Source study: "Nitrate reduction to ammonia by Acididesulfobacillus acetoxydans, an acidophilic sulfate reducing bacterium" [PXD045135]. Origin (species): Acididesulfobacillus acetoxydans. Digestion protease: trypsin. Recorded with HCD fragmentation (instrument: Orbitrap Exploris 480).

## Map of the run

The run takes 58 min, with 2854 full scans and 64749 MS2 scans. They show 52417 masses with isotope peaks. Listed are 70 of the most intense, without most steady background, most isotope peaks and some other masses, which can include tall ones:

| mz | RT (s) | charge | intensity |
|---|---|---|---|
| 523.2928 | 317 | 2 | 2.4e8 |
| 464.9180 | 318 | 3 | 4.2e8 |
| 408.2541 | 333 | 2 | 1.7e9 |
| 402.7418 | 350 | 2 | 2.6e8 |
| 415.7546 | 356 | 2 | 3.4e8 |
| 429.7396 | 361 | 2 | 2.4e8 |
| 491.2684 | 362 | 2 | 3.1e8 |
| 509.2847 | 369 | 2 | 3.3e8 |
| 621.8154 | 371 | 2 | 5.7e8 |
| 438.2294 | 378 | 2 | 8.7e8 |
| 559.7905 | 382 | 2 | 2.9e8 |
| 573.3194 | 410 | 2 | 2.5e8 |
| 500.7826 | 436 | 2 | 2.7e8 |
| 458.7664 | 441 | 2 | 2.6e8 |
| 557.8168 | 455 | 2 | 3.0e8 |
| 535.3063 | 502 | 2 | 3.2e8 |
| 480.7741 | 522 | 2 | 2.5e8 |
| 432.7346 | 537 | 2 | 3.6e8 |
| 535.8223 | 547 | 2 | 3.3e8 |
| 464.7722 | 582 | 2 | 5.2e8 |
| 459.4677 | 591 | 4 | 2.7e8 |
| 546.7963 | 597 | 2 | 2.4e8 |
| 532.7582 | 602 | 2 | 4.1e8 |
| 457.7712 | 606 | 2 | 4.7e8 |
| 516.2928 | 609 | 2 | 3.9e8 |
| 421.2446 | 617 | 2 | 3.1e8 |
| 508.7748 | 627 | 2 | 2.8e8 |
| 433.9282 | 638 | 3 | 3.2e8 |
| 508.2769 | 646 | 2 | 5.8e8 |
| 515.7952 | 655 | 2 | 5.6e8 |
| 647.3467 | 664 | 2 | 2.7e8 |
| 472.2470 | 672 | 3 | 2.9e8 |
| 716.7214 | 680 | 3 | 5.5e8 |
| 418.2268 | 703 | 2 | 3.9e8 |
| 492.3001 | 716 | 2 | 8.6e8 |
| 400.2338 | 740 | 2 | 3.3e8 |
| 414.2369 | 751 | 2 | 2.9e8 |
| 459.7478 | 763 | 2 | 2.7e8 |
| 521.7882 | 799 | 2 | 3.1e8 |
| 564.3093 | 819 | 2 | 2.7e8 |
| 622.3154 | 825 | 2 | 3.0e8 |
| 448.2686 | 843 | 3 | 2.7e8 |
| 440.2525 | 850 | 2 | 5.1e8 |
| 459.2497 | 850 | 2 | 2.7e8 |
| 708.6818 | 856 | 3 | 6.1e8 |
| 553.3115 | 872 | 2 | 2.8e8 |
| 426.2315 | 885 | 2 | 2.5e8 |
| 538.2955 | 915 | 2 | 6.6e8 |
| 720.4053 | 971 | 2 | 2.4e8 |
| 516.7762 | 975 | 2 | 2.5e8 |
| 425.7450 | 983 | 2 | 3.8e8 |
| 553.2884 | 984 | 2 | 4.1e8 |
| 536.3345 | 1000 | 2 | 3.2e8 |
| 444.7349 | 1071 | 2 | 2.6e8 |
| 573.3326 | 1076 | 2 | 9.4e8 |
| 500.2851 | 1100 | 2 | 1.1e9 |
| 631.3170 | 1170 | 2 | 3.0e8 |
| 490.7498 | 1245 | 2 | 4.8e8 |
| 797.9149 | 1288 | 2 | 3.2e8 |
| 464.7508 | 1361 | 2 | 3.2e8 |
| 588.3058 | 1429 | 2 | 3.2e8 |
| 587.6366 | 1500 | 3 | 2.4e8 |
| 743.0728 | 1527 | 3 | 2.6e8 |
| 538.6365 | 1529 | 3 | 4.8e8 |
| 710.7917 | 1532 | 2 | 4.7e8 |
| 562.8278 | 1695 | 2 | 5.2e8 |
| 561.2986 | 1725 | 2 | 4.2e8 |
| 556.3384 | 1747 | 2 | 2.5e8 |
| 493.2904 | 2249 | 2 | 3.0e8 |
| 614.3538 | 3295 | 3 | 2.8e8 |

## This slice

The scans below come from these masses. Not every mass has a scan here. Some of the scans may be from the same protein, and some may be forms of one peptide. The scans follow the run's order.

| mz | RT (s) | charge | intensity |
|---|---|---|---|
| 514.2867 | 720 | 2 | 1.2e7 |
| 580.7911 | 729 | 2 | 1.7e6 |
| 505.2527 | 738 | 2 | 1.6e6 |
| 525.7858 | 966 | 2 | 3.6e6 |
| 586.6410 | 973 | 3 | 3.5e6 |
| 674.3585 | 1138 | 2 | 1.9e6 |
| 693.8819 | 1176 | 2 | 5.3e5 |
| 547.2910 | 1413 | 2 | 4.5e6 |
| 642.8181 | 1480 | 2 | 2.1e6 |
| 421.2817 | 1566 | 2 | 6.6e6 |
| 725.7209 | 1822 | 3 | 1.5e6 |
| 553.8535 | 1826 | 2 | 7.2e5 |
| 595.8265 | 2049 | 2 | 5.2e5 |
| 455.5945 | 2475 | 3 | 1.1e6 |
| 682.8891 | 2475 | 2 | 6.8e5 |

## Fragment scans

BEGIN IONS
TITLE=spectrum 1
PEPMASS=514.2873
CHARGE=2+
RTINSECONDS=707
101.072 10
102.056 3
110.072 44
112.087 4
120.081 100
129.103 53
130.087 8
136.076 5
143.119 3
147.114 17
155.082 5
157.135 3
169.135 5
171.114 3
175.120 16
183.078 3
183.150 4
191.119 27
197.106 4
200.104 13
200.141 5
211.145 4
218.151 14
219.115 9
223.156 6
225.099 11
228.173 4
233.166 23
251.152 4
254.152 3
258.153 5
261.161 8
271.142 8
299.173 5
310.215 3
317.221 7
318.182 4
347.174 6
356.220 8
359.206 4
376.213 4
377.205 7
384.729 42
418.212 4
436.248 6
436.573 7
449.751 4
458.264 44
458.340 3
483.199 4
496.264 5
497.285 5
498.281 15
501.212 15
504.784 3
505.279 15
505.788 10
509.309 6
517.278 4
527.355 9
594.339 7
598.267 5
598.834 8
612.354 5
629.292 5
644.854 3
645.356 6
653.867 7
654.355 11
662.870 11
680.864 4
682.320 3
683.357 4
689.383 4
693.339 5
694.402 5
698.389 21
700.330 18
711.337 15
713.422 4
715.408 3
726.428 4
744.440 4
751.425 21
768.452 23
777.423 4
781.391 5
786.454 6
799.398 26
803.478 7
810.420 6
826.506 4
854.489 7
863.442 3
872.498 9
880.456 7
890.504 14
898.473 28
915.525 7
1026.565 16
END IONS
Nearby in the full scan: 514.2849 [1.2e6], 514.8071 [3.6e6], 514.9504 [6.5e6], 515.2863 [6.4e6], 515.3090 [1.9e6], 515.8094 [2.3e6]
Potential peptides: {"HSFEPIVAK": "99%"}
Fragment annotation: y1 (147.11); y2 (218.15); y3 (317.22); y5 (527.36); y7 (803.48); y8 (890.50); b2 (225.10); b4 (501.21); b5 (598.27); b7 (810.42); y1-H2O (129.10); y1-NH3 (130.09); y2-H2O (200.14); y8-H2O (872.50); b4-H2O (483.20); b6-H2O (693.34); b6-H2O++ (347.17); b8-H2O (863.44); a2 (197.11); precursor-H2O++ (505.28); internal-PIV (310.22); E immonium (102.06); H immonium (110.07); F immonium (120.08)
Likely also present: FAQAVKVVADHTEK (3+), giving b2 (219.12); y3 (377.21); b4 (418.21); b5 (517.28); y5 (629.29); y6 (700.33); b7 (744.44); y7 (799.40); y8 (898.47); y9 (1026.57)

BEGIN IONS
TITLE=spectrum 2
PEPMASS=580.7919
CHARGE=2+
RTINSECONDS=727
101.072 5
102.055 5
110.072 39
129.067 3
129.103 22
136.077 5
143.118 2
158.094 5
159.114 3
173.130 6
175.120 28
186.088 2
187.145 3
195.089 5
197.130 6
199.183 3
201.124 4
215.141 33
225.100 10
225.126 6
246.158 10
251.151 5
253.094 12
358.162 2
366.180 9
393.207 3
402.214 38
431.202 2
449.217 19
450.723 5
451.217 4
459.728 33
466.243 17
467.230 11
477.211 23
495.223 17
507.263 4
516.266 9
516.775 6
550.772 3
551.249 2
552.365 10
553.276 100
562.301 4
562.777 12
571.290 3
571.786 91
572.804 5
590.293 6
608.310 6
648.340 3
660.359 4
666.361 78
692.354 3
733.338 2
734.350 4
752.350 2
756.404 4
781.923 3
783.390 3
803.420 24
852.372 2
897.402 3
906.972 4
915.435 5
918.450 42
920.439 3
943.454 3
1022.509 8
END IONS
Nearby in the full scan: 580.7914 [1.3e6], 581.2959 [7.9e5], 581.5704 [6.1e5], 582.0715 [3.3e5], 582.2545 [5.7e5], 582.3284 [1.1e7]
Potential peptides: {"EIDHLSGYAR": "99%"}
Fragment annotation: y1 (175.12); y2 (246.16); y4 (466.24); y5 (553.28); y6 (666.36); y7 (803.42); y7++ (402.21); y8 (918.45); y8++ (459.73); y9++ (516.27); b3 (358.16); b4 (495.22); b5 (608.31); b8 (915.44); y1-NH3 (158.09); y4-NH3 (449.22); y7-H2O++ (393.21); y8-H2O++ (450.72); y8-NH3++ (451.22); y9-H2O++ (507.26); b2-H2O (225.13); b4-H2O (477.21); b5-H2O (590.29); b7-H2O (734.35); a1 (102.06); a2 (215.14); a4 (467.23); precursor-H2O++ (571.79); internal-LS-CO (173.13); internal-LS (201.12); internal-DH-CO (225.10); internal-HL (251.15); internal-DH (253.09); internal-IDH (366.18); H immonium (110.07); Y immonium (136.08)

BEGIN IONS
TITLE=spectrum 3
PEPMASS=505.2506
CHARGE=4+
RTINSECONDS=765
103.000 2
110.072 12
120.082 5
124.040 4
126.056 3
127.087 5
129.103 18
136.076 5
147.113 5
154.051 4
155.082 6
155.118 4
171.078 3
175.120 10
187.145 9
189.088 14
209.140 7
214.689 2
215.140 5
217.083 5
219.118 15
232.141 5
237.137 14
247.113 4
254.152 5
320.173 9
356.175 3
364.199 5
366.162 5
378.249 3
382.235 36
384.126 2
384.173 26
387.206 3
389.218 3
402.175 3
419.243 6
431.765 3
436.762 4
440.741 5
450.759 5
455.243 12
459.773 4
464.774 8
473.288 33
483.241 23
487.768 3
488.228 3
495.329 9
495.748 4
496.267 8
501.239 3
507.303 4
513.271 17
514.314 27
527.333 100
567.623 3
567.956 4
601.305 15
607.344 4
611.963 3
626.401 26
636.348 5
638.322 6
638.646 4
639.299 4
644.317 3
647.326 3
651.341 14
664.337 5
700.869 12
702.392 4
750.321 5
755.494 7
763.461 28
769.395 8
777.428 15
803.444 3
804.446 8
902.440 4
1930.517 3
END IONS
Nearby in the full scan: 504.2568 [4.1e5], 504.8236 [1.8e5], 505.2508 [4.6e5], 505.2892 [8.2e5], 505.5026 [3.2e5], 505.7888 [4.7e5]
Potential peptides: {"SETYHVGDKVEHEKFGR": "99%"}
Fragment annotation: y1 (175.12); y2 (232.14); y4 (507.30); y4++ (254.15); y5 (636.35); y6++ (387.21); y7 (902.44); y11++ (651.34); y12++ (700.87); y13++ (769.40); y13+++ (513.27); y14+++ (567.62); y15+++ (601.31); y16+++ (644.32); b2 (217.08); a2 (189.09); internal-TYH (402.18); H immonium (110.07); F immonium (120.08); Y immonium (136.08); y14+++ iso1 (567.96)
Likely also present: M(+15.99)VHVPVVGR (2+), giving b2 (247.11); b3 (384.17); b4 (483.24); y5 (527.33); y6 (626.40); y7 (763.46)

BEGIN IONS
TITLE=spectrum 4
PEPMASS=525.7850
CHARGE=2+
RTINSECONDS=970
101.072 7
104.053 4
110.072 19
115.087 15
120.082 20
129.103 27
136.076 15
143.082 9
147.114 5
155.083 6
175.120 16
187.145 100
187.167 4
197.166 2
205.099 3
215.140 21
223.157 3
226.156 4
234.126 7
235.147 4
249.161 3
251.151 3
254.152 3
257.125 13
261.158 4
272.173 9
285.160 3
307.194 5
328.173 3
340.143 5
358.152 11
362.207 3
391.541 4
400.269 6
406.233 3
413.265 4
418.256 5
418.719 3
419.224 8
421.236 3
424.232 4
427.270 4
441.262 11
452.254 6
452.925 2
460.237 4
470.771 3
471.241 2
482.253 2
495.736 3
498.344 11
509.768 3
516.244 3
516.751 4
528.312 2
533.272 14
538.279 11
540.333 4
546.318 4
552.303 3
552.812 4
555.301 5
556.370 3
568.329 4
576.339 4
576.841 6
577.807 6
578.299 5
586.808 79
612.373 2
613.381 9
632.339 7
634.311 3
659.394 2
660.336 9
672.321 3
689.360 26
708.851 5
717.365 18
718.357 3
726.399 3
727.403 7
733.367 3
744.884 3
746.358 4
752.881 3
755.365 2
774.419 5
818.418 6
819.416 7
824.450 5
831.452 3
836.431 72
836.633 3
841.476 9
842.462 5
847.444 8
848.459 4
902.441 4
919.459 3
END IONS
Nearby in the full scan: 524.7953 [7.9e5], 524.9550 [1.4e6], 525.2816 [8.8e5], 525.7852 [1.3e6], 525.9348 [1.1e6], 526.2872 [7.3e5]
Potential peptides: {"TIFGVNGTNK": "99%"}
Fragment annotation: y1 (147.11); y2 (261.16); y5 (533.27); y8 (836.43); y8++ (418.72); b2 (215.14); b3 (362.21); b4 (419.22); b6 (632.34); b7 (689.36); y1-H2O (129.10); y5-NH3 (516.24); y7-NH3 (672.32); y8-H2O (818.42); y8-NH3 (819.42); a2 (187.15); F immonium (120.08)

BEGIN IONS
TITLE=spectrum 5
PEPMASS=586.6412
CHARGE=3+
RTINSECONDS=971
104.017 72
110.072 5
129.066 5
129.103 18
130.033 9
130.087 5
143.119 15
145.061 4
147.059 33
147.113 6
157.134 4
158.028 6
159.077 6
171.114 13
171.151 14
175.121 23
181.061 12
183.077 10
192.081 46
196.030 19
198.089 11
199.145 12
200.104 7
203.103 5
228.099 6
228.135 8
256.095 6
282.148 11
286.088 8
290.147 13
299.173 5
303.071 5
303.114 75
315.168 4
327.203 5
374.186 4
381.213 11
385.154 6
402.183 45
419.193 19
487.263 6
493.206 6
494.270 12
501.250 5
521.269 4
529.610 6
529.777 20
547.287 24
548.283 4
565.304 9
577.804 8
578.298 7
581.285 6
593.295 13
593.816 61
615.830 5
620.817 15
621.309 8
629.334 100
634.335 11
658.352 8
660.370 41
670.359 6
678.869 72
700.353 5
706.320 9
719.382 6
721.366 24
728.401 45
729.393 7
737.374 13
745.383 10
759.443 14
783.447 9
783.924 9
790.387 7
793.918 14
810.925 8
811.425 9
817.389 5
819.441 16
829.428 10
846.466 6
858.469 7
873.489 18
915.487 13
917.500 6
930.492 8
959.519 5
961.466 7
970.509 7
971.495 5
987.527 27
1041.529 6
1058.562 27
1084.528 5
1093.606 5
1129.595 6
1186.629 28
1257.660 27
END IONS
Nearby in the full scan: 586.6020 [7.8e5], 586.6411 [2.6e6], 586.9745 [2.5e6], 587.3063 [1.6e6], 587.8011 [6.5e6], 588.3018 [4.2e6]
Potential peptides: {"DAGASVAEIWPDRRSK": "45%", "something unlisted": "55%"}
Fragment annotation: y1 (147.11); y9 (1186.63); y9++ (593.82); y10 (1257.66); y10++ (629.33); y11++ (678.87); y1-H2O (129.10); y1-NH3 (130.09); y10-NH3++ (620.82); y11-NH3++ (670.36); a2 (159.08)

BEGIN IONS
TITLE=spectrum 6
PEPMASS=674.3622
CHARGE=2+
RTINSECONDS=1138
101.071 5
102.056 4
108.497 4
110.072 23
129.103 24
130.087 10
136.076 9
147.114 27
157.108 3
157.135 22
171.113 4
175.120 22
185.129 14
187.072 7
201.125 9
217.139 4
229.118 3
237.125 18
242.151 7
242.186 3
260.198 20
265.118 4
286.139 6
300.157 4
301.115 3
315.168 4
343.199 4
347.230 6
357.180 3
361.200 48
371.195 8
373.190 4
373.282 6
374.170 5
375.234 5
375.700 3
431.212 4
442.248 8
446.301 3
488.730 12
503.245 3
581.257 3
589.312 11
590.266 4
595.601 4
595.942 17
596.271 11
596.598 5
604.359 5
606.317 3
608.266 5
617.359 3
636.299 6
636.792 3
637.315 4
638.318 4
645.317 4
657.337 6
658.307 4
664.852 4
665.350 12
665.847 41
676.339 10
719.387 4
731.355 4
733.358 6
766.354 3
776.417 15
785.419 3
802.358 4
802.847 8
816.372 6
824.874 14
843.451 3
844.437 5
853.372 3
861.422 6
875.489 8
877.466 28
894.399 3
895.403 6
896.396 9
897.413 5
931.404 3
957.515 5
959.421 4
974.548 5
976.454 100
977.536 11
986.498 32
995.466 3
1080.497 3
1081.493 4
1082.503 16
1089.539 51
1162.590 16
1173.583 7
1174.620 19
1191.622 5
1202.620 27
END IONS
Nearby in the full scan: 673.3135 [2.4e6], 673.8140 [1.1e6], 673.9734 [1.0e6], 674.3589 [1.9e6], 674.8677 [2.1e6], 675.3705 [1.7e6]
Potential peptides: {"ALGEVTGDSAVLSK via the M+1 peak": "85%", "something unlisted": "15%"}
Fragment annotation: y1 (147.11); y3 (347.23); y4 (446.30); y7 (719.39); y8 (776.42); y9 (877.47); y12 (1162.59); b2 (185.13); b3 (242.15); b4 (371.20); y1-H2O (129.10); y1-NH3 (130.09); a2 (157.14); a4 (343.20); precursor-H2O++ (664.85); precursor-NH3++ (665.35); E immonium (102.06); precursor-NH3++ iso1 (665.85)

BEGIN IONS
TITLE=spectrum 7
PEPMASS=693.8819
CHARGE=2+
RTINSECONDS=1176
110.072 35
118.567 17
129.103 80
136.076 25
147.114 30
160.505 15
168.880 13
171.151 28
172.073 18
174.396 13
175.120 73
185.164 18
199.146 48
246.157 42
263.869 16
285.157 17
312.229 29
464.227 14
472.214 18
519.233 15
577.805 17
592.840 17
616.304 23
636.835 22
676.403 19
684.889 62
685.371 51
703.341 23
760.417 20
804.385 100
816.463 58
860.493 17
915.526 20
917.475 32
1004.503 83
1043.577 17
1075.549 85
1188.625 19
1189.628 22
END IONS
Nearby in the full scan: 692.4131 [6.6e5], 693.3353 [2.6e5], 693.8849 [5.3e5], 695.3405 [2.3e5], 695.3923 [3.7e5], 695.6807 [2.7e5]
Potential peptides: {"VVLASITSPQESR": "90%"}
Fragment annotation: y1 (175.12); y5 (616.30); y6 (703.34); y7 (804.39); y8 (917.48); y9 (1004.50); y10 (1075.55); y11 (1188.63); b2 (199.15); b3 (312.23); a2 (171.15); precursor-H2O++ (684.89); precursor-NH3++ (685.37); y11 iso1 (1189.63)

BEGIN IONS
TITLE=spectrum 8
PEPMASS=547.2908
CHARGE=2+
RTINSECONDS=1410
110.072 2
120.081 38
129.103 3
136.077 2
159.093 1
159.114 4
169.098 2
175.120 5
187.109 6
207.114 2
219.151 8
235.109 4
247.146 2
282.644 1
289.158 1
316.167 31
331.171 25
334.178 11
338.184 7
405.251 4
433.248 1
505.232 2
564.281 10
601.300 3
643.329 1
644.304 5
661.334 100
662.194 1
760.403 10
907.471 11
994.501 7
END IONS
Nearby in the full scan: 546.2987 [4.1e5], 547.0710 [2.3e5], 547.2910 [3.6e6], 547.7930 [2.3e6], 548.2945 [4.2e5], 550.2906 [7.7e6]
Potential peptides: {"VSFVPPEYR": "99%"}
Fragment annotation: y1 (175.12); y2 (338.18); y4 (564.28); y4++ (282.64); y5 (661.33); y5++ (331.17); y6 (760.40); y7 (907.47); y8 (994.50); b2 (187.11); b3 (334.18); b4 (433.25); y5-H2O (643.33); y5-NH3 (644.30); b2-H2O (169.10); b3-H2O (316.17); a2 (159.11); a4 (405.25); internal-SF-CO (207.11); internal-FV-CO (219.15); internal-SF (235.11); internal-FV (247.15); F immonium (120.08); Y immonium (136.08)

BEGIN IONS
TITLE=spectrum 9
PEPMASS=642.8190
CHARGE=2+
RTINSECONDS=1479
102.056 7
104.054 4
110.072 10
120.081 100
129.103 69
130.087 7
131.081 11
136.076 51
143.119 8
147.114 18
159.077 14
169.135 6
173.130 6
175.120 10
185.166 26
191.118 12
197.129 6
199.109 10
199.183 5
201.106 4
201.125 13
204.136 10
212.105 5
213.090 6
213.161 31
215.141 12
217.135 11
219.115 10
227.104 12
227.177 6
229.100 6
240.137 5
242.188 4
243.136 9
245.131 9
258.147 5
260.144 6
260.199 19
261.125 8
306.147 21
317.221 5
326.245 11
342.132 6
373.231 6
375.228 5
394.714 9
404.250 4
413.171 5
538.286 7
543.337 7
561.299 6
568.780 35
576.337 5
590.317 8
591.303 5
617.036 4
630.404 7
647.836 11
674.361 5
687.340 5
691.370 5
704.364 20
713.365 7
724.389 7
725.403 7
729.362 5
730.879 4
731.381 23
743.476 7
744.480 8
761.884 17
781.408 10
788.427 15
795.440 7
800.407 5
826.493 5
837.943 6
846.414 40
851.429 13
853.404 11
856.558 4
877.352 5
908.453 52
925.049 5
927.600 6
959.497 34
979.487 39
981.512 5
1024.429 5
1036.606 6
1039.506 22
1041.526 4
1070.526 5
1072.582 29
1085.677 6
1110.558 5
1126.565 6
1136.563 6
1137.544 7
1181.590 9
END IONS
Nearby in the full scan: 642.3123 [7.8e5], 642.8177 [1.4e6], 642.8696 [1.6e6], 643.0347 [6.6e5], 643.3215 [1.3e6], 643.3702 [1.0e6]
Potential peptides: {"SAFAGFNGSELGK": "99%"}
Fragment annotation: y1 (147.11); y2 (204.14); y3 (317.22); y6 (590.32); y7 (704.36); y8 (851.43); y9 (908.45); y10 (979.49); y11 (1126.57); b2 (159.08); b3 (306.15); y1-H2O (129.10); y1-NH3 (130.09); y7-NH3 (687.34); a2 (131.08); E immonium (102.06); F immonium (120.08)
Likely also present: IVILDGNSLANR (2+), giving y1 (175.12); b2 (213.16); b3 (326.25); y6 (674.36); y7 (731.38); y8 (846.41); y9 (959.50); y10 (1072.58)

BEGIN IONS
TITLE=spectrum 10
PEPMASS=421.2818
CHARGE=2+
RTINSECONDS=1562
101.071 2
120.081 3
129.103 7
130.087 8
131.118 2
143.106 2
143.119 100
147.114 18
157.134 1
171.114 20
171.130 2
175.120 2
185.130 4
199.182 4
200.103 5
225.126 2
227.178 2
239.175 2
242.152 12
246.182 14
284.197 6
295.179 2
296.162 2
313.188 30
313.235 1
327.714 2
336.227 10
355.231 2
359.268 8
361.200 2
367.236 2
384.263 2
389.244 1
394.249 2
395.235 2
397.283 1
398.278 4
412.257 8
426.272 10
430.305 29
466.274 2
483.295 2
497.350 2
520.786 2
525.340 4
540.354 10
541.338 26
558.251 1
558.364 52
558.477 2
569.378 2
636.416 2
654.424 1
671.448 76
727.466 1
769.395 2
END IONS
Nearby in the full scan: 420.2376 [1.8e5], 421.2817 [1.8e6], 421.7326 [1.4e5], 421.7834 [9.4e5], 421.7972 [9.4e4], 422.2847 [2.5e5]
Potential peptides: {"GLIQALVK": "99%"}
Fragment annotation: y1 (147.11); y2 (246.18); y3 (359.27); y4 (430.31); y5 (558.36); y6 (671.45); y6++ (336.23); b2 (171.11); b3 (284.20); b4 (412.26); b5 (483.30); y1-H2O (129.10); y1-NH3 (130.09); y5-NH3 (541.34); y6-NH3 (654.42); y6-NH3++ (327.71); b4-H2O (394.25); a2 (143.12); a4 (384.26); internal-AL-CO (157.13); internal-AL (185.13); internal-LI-CO (199.18); internal-QA (200.10); internal-LI (227.18); internal-IQ (242.15); internal-IQA (313.19); internal-LIQA (426.27); Q immonium (101.07)

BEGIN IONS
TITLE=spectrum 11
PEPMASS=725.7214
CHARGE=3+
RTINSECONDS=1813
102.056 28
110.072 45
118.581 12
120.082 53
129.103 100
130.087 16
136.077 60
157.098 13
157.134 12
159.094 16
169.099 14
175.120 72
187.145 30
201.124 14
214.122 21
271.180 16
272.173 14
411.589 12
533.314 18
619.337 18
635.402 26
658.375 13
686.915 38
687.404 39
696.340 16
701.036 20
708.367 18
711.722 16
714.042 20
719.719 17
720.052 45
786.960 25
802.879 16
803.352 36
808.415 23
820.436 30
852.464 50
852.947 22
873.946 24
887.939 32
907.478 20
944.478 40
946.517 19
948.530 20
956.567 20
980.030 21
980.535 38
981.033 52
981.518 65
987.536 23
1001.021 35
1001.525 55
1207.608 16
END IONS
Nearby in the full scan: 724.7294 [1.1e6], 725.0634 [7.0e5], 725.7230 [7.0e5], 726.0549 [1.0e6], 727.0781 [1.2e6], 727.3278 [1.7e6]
Potential peptides: {"GREEMAELFREQQVALLR": "99%"}
Fragment annotation: y1 (175.12); y8 (956.57); y11++ (686.92); y13++ (786.96); y14++ (852.46); y16++ (981.52); b7 (803.35); b13++ (802.88); b15++ (887.94); b16++ (944.48); b17++ (1001.02); y2-NH3 (271.18); precursor-H2O+++ (719.72); precursor-NH3+++ (720.05); E immonium (102.06); F immonium (120.08); b17++ iso1 (1001.53)

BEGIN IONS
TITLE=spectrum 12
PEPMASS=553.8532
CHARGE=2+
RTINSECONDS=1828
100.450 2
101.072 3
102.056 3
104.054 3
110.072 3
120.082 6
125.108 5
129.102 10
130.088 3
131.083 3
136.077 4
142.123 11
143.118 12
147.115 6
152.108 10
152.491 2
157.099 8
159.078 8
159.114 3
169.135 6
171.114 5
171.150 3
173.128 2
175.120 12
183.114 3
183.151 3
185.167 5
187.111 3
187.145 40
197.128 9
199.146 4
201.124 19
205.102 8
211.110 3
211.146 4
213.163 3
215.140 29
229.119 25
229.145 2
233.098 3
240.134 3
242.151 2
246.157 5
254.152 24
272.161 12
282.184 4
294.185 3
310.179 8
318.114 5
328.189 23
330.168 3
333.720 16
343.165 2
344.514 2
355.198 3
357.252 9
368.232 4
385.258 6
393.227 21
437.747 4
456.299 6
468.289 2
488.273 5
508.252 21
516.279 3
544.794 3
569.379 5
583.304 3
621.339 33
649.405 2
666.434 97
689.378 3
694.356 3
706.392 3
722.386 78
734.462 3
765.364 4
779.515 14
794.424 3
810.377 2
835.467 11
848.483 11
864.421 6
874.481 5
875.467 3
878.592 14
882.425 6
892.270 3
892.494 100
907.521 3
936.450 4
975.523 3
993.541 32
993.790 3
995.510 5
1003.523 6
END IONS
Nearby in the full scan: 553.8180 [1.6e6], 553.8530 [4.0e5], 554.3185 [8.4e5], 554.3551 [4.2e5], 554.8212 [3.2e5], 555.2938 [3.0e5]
Potential peptides: {"EVVLPLAPLR": "99%"}
Fragment annotation: y1 (175.12); y3 (385.26); y4 (456.30); y5 (569.38); y6 (666.43); y6++ (333.72); y7 (779.52); y8 (878.59); b2 (229.12); b3 (328.19); y3-NH3 (368.23); y6-NH3 (649.41); b2-H2O (211.11); b3-H2O (310.18); a1 (102.06); a2 (201.12); internal-PLA (282.18)
Likely also present: LTGLTLDFAR (2+), giving b2 (215.14); y2 (246.16); b3 (272.16); y3 (393.23); y4 (508.25); y5 (621.34); y6 (722.39); y7 (835.47); y8 (892.49); y9 (993.54)

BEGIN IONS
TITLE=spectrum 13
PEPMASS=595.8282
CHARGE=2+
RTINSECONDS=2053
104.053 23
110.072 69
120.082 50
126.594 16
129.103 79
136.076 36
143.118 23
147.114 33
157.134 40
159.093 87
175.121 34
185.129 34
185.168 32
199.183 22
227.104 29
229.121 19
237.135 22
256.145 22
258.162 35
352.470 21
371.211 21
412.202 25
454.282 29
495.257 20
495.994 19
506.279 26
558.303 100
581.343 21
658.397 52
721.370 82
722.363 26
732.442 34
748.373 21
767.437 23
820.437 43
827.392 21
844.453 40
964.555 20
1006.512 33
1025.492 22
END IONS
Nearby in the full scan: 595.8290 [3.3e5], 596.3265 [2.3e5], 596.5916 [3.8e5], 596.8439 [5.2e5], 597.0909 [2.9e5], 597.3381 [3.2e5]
Potential peptides: {"LAWVYPWQK": "99%"}
Fragment annotation: y1 (147.11); y4 (558.30); y5 (721.37); y6 (820.44); y7 (1006.51); b2 (185.13); b3 (371.21); y1-H2O (129.10); y7-NH3++ (495.26); a2 (157.13); Y immonium (136.08); W immonium (159.09)

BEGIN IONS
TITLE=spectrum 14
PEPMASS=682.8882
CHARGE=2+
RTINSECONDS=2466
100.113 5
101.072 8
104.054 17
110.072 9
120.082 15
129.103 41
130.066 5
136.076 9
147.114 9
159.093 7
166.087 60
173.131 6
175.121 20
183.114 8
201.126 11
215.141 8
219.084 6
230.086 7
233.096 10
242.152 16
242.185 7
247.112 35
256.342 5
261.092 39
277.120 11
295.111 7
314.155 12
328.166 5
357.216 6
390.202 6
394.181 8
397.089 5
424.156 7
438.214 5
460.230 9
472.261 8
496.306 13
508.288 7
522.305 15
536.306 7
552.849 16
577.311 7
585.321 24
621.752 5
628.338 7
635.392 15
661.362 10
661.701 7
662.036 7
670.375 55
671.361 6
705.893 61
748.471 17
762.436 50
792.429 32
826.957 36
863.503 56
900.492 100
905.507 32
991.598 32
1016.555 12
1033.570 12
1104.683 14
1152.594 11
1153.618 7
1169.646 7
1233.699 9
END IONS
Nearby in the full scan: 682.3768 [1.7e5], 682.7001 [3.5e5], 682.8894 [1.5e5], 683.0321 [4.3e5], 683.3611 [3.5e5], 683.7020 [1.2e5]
Potential peptides: {"MEIKDILAYLR": "99%"}
Fragment annotation: y1 (175.12); y4 (522.31); y5 (635.39); y6 (748.47); y7 (863.50); y8 (991.60); y8++ (496.31); y9 (1104.68); y9++ (552.85); b2 (261.09); a2 (233.10); internal-IKD (357.22); M immonium (104.05); Y immonium (136.08)

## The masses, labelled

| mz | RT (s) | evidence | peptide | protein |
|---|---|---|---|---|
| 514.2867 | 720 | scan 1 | HSFEPIVAK | Actin-like ATPase involved in cell division (A0A8S0XWT7) |
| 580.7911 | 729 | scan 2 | EIDHLSGYAR | ATP-dependent DNA helicase PcrA (A0A8S0W4G3) |
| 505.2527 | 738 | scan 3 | SETYHVGDKVEHEKFGR | ATP-dependent DNA helicase PcrA (A0A8S0W4G3) |
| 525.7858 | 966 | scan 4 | TIFGVNGTNK | PIN domain protein (A0A8S0XBJ9) |
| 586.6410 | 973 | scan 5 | DAGASVAEIWPDRRSK (only a guess) | Actin-like ATPase involved in cell division (A0A8S0XWT7), if the peptide is right |
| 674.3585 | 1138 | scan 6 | ALGEVTGDSAVLSK via the M+1 peak | addA |
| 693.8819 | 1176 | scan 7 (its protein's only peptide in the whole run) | VVLASITSPQESR | Phosphate/phosphite/phosphonate ABC transporter, periplasmic binding protein (A0A8S0WNT0) (rests on one peptide) |
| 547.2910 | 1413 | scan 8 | VSFVPPEYR | uroporphyrinogen-III C-methyltransferase (A0A8S0X5L2) |
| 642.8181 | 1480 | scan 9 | SAFAGFNGSELGK | addA |
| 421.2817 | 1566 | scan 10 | GLIQALVK | uroporphyrinogen-III C-methyltransferase (A0A8S0X5L2) |
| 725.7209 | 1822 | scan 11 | GREEMAELFREQQVALLR | Uncharacterized protein (A0A8S0VXM3) |
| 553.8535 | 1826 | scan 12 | EVVLPLAPLR | addA |
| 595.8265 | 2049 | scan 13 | LAWVYPWQK | addA |
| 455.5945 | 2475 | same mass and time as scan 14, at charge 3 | MEIKDILAYLR | ATP-dependent DNA helicase PcrA (A0A8S0W4G3) |
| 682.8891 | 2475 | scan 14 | MEIKDILAYLR | ATP-dependent DNA helicase PcrA (A0A8S0W4G3) |

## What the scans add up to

- Scans 2, 3 and 14: 3 peptides of ATP-dependent DNA helicase PcrA (DEACI_2843, A0A8S0W4G3). These scans cover residues 97-106, 385-395 and 784-800 of its 836 residues.
- Scans 6, 9, 12 and 13: 4 peptides of ATP-dependent helicase/nuclease subunit A (addA, A0A8S0XXK1). These scans cover residues 692-704, 1080-1093, 1217-1225 and 1478-1487 of its 1493 residues.
- Scans 8 and 10: 2 peptides of uroporphyrinogen-III C-methyltransferase (DEACI_2418, A0A8S0X5L2). These scans cover residues 358-366 and 493-500 of its 504 residues.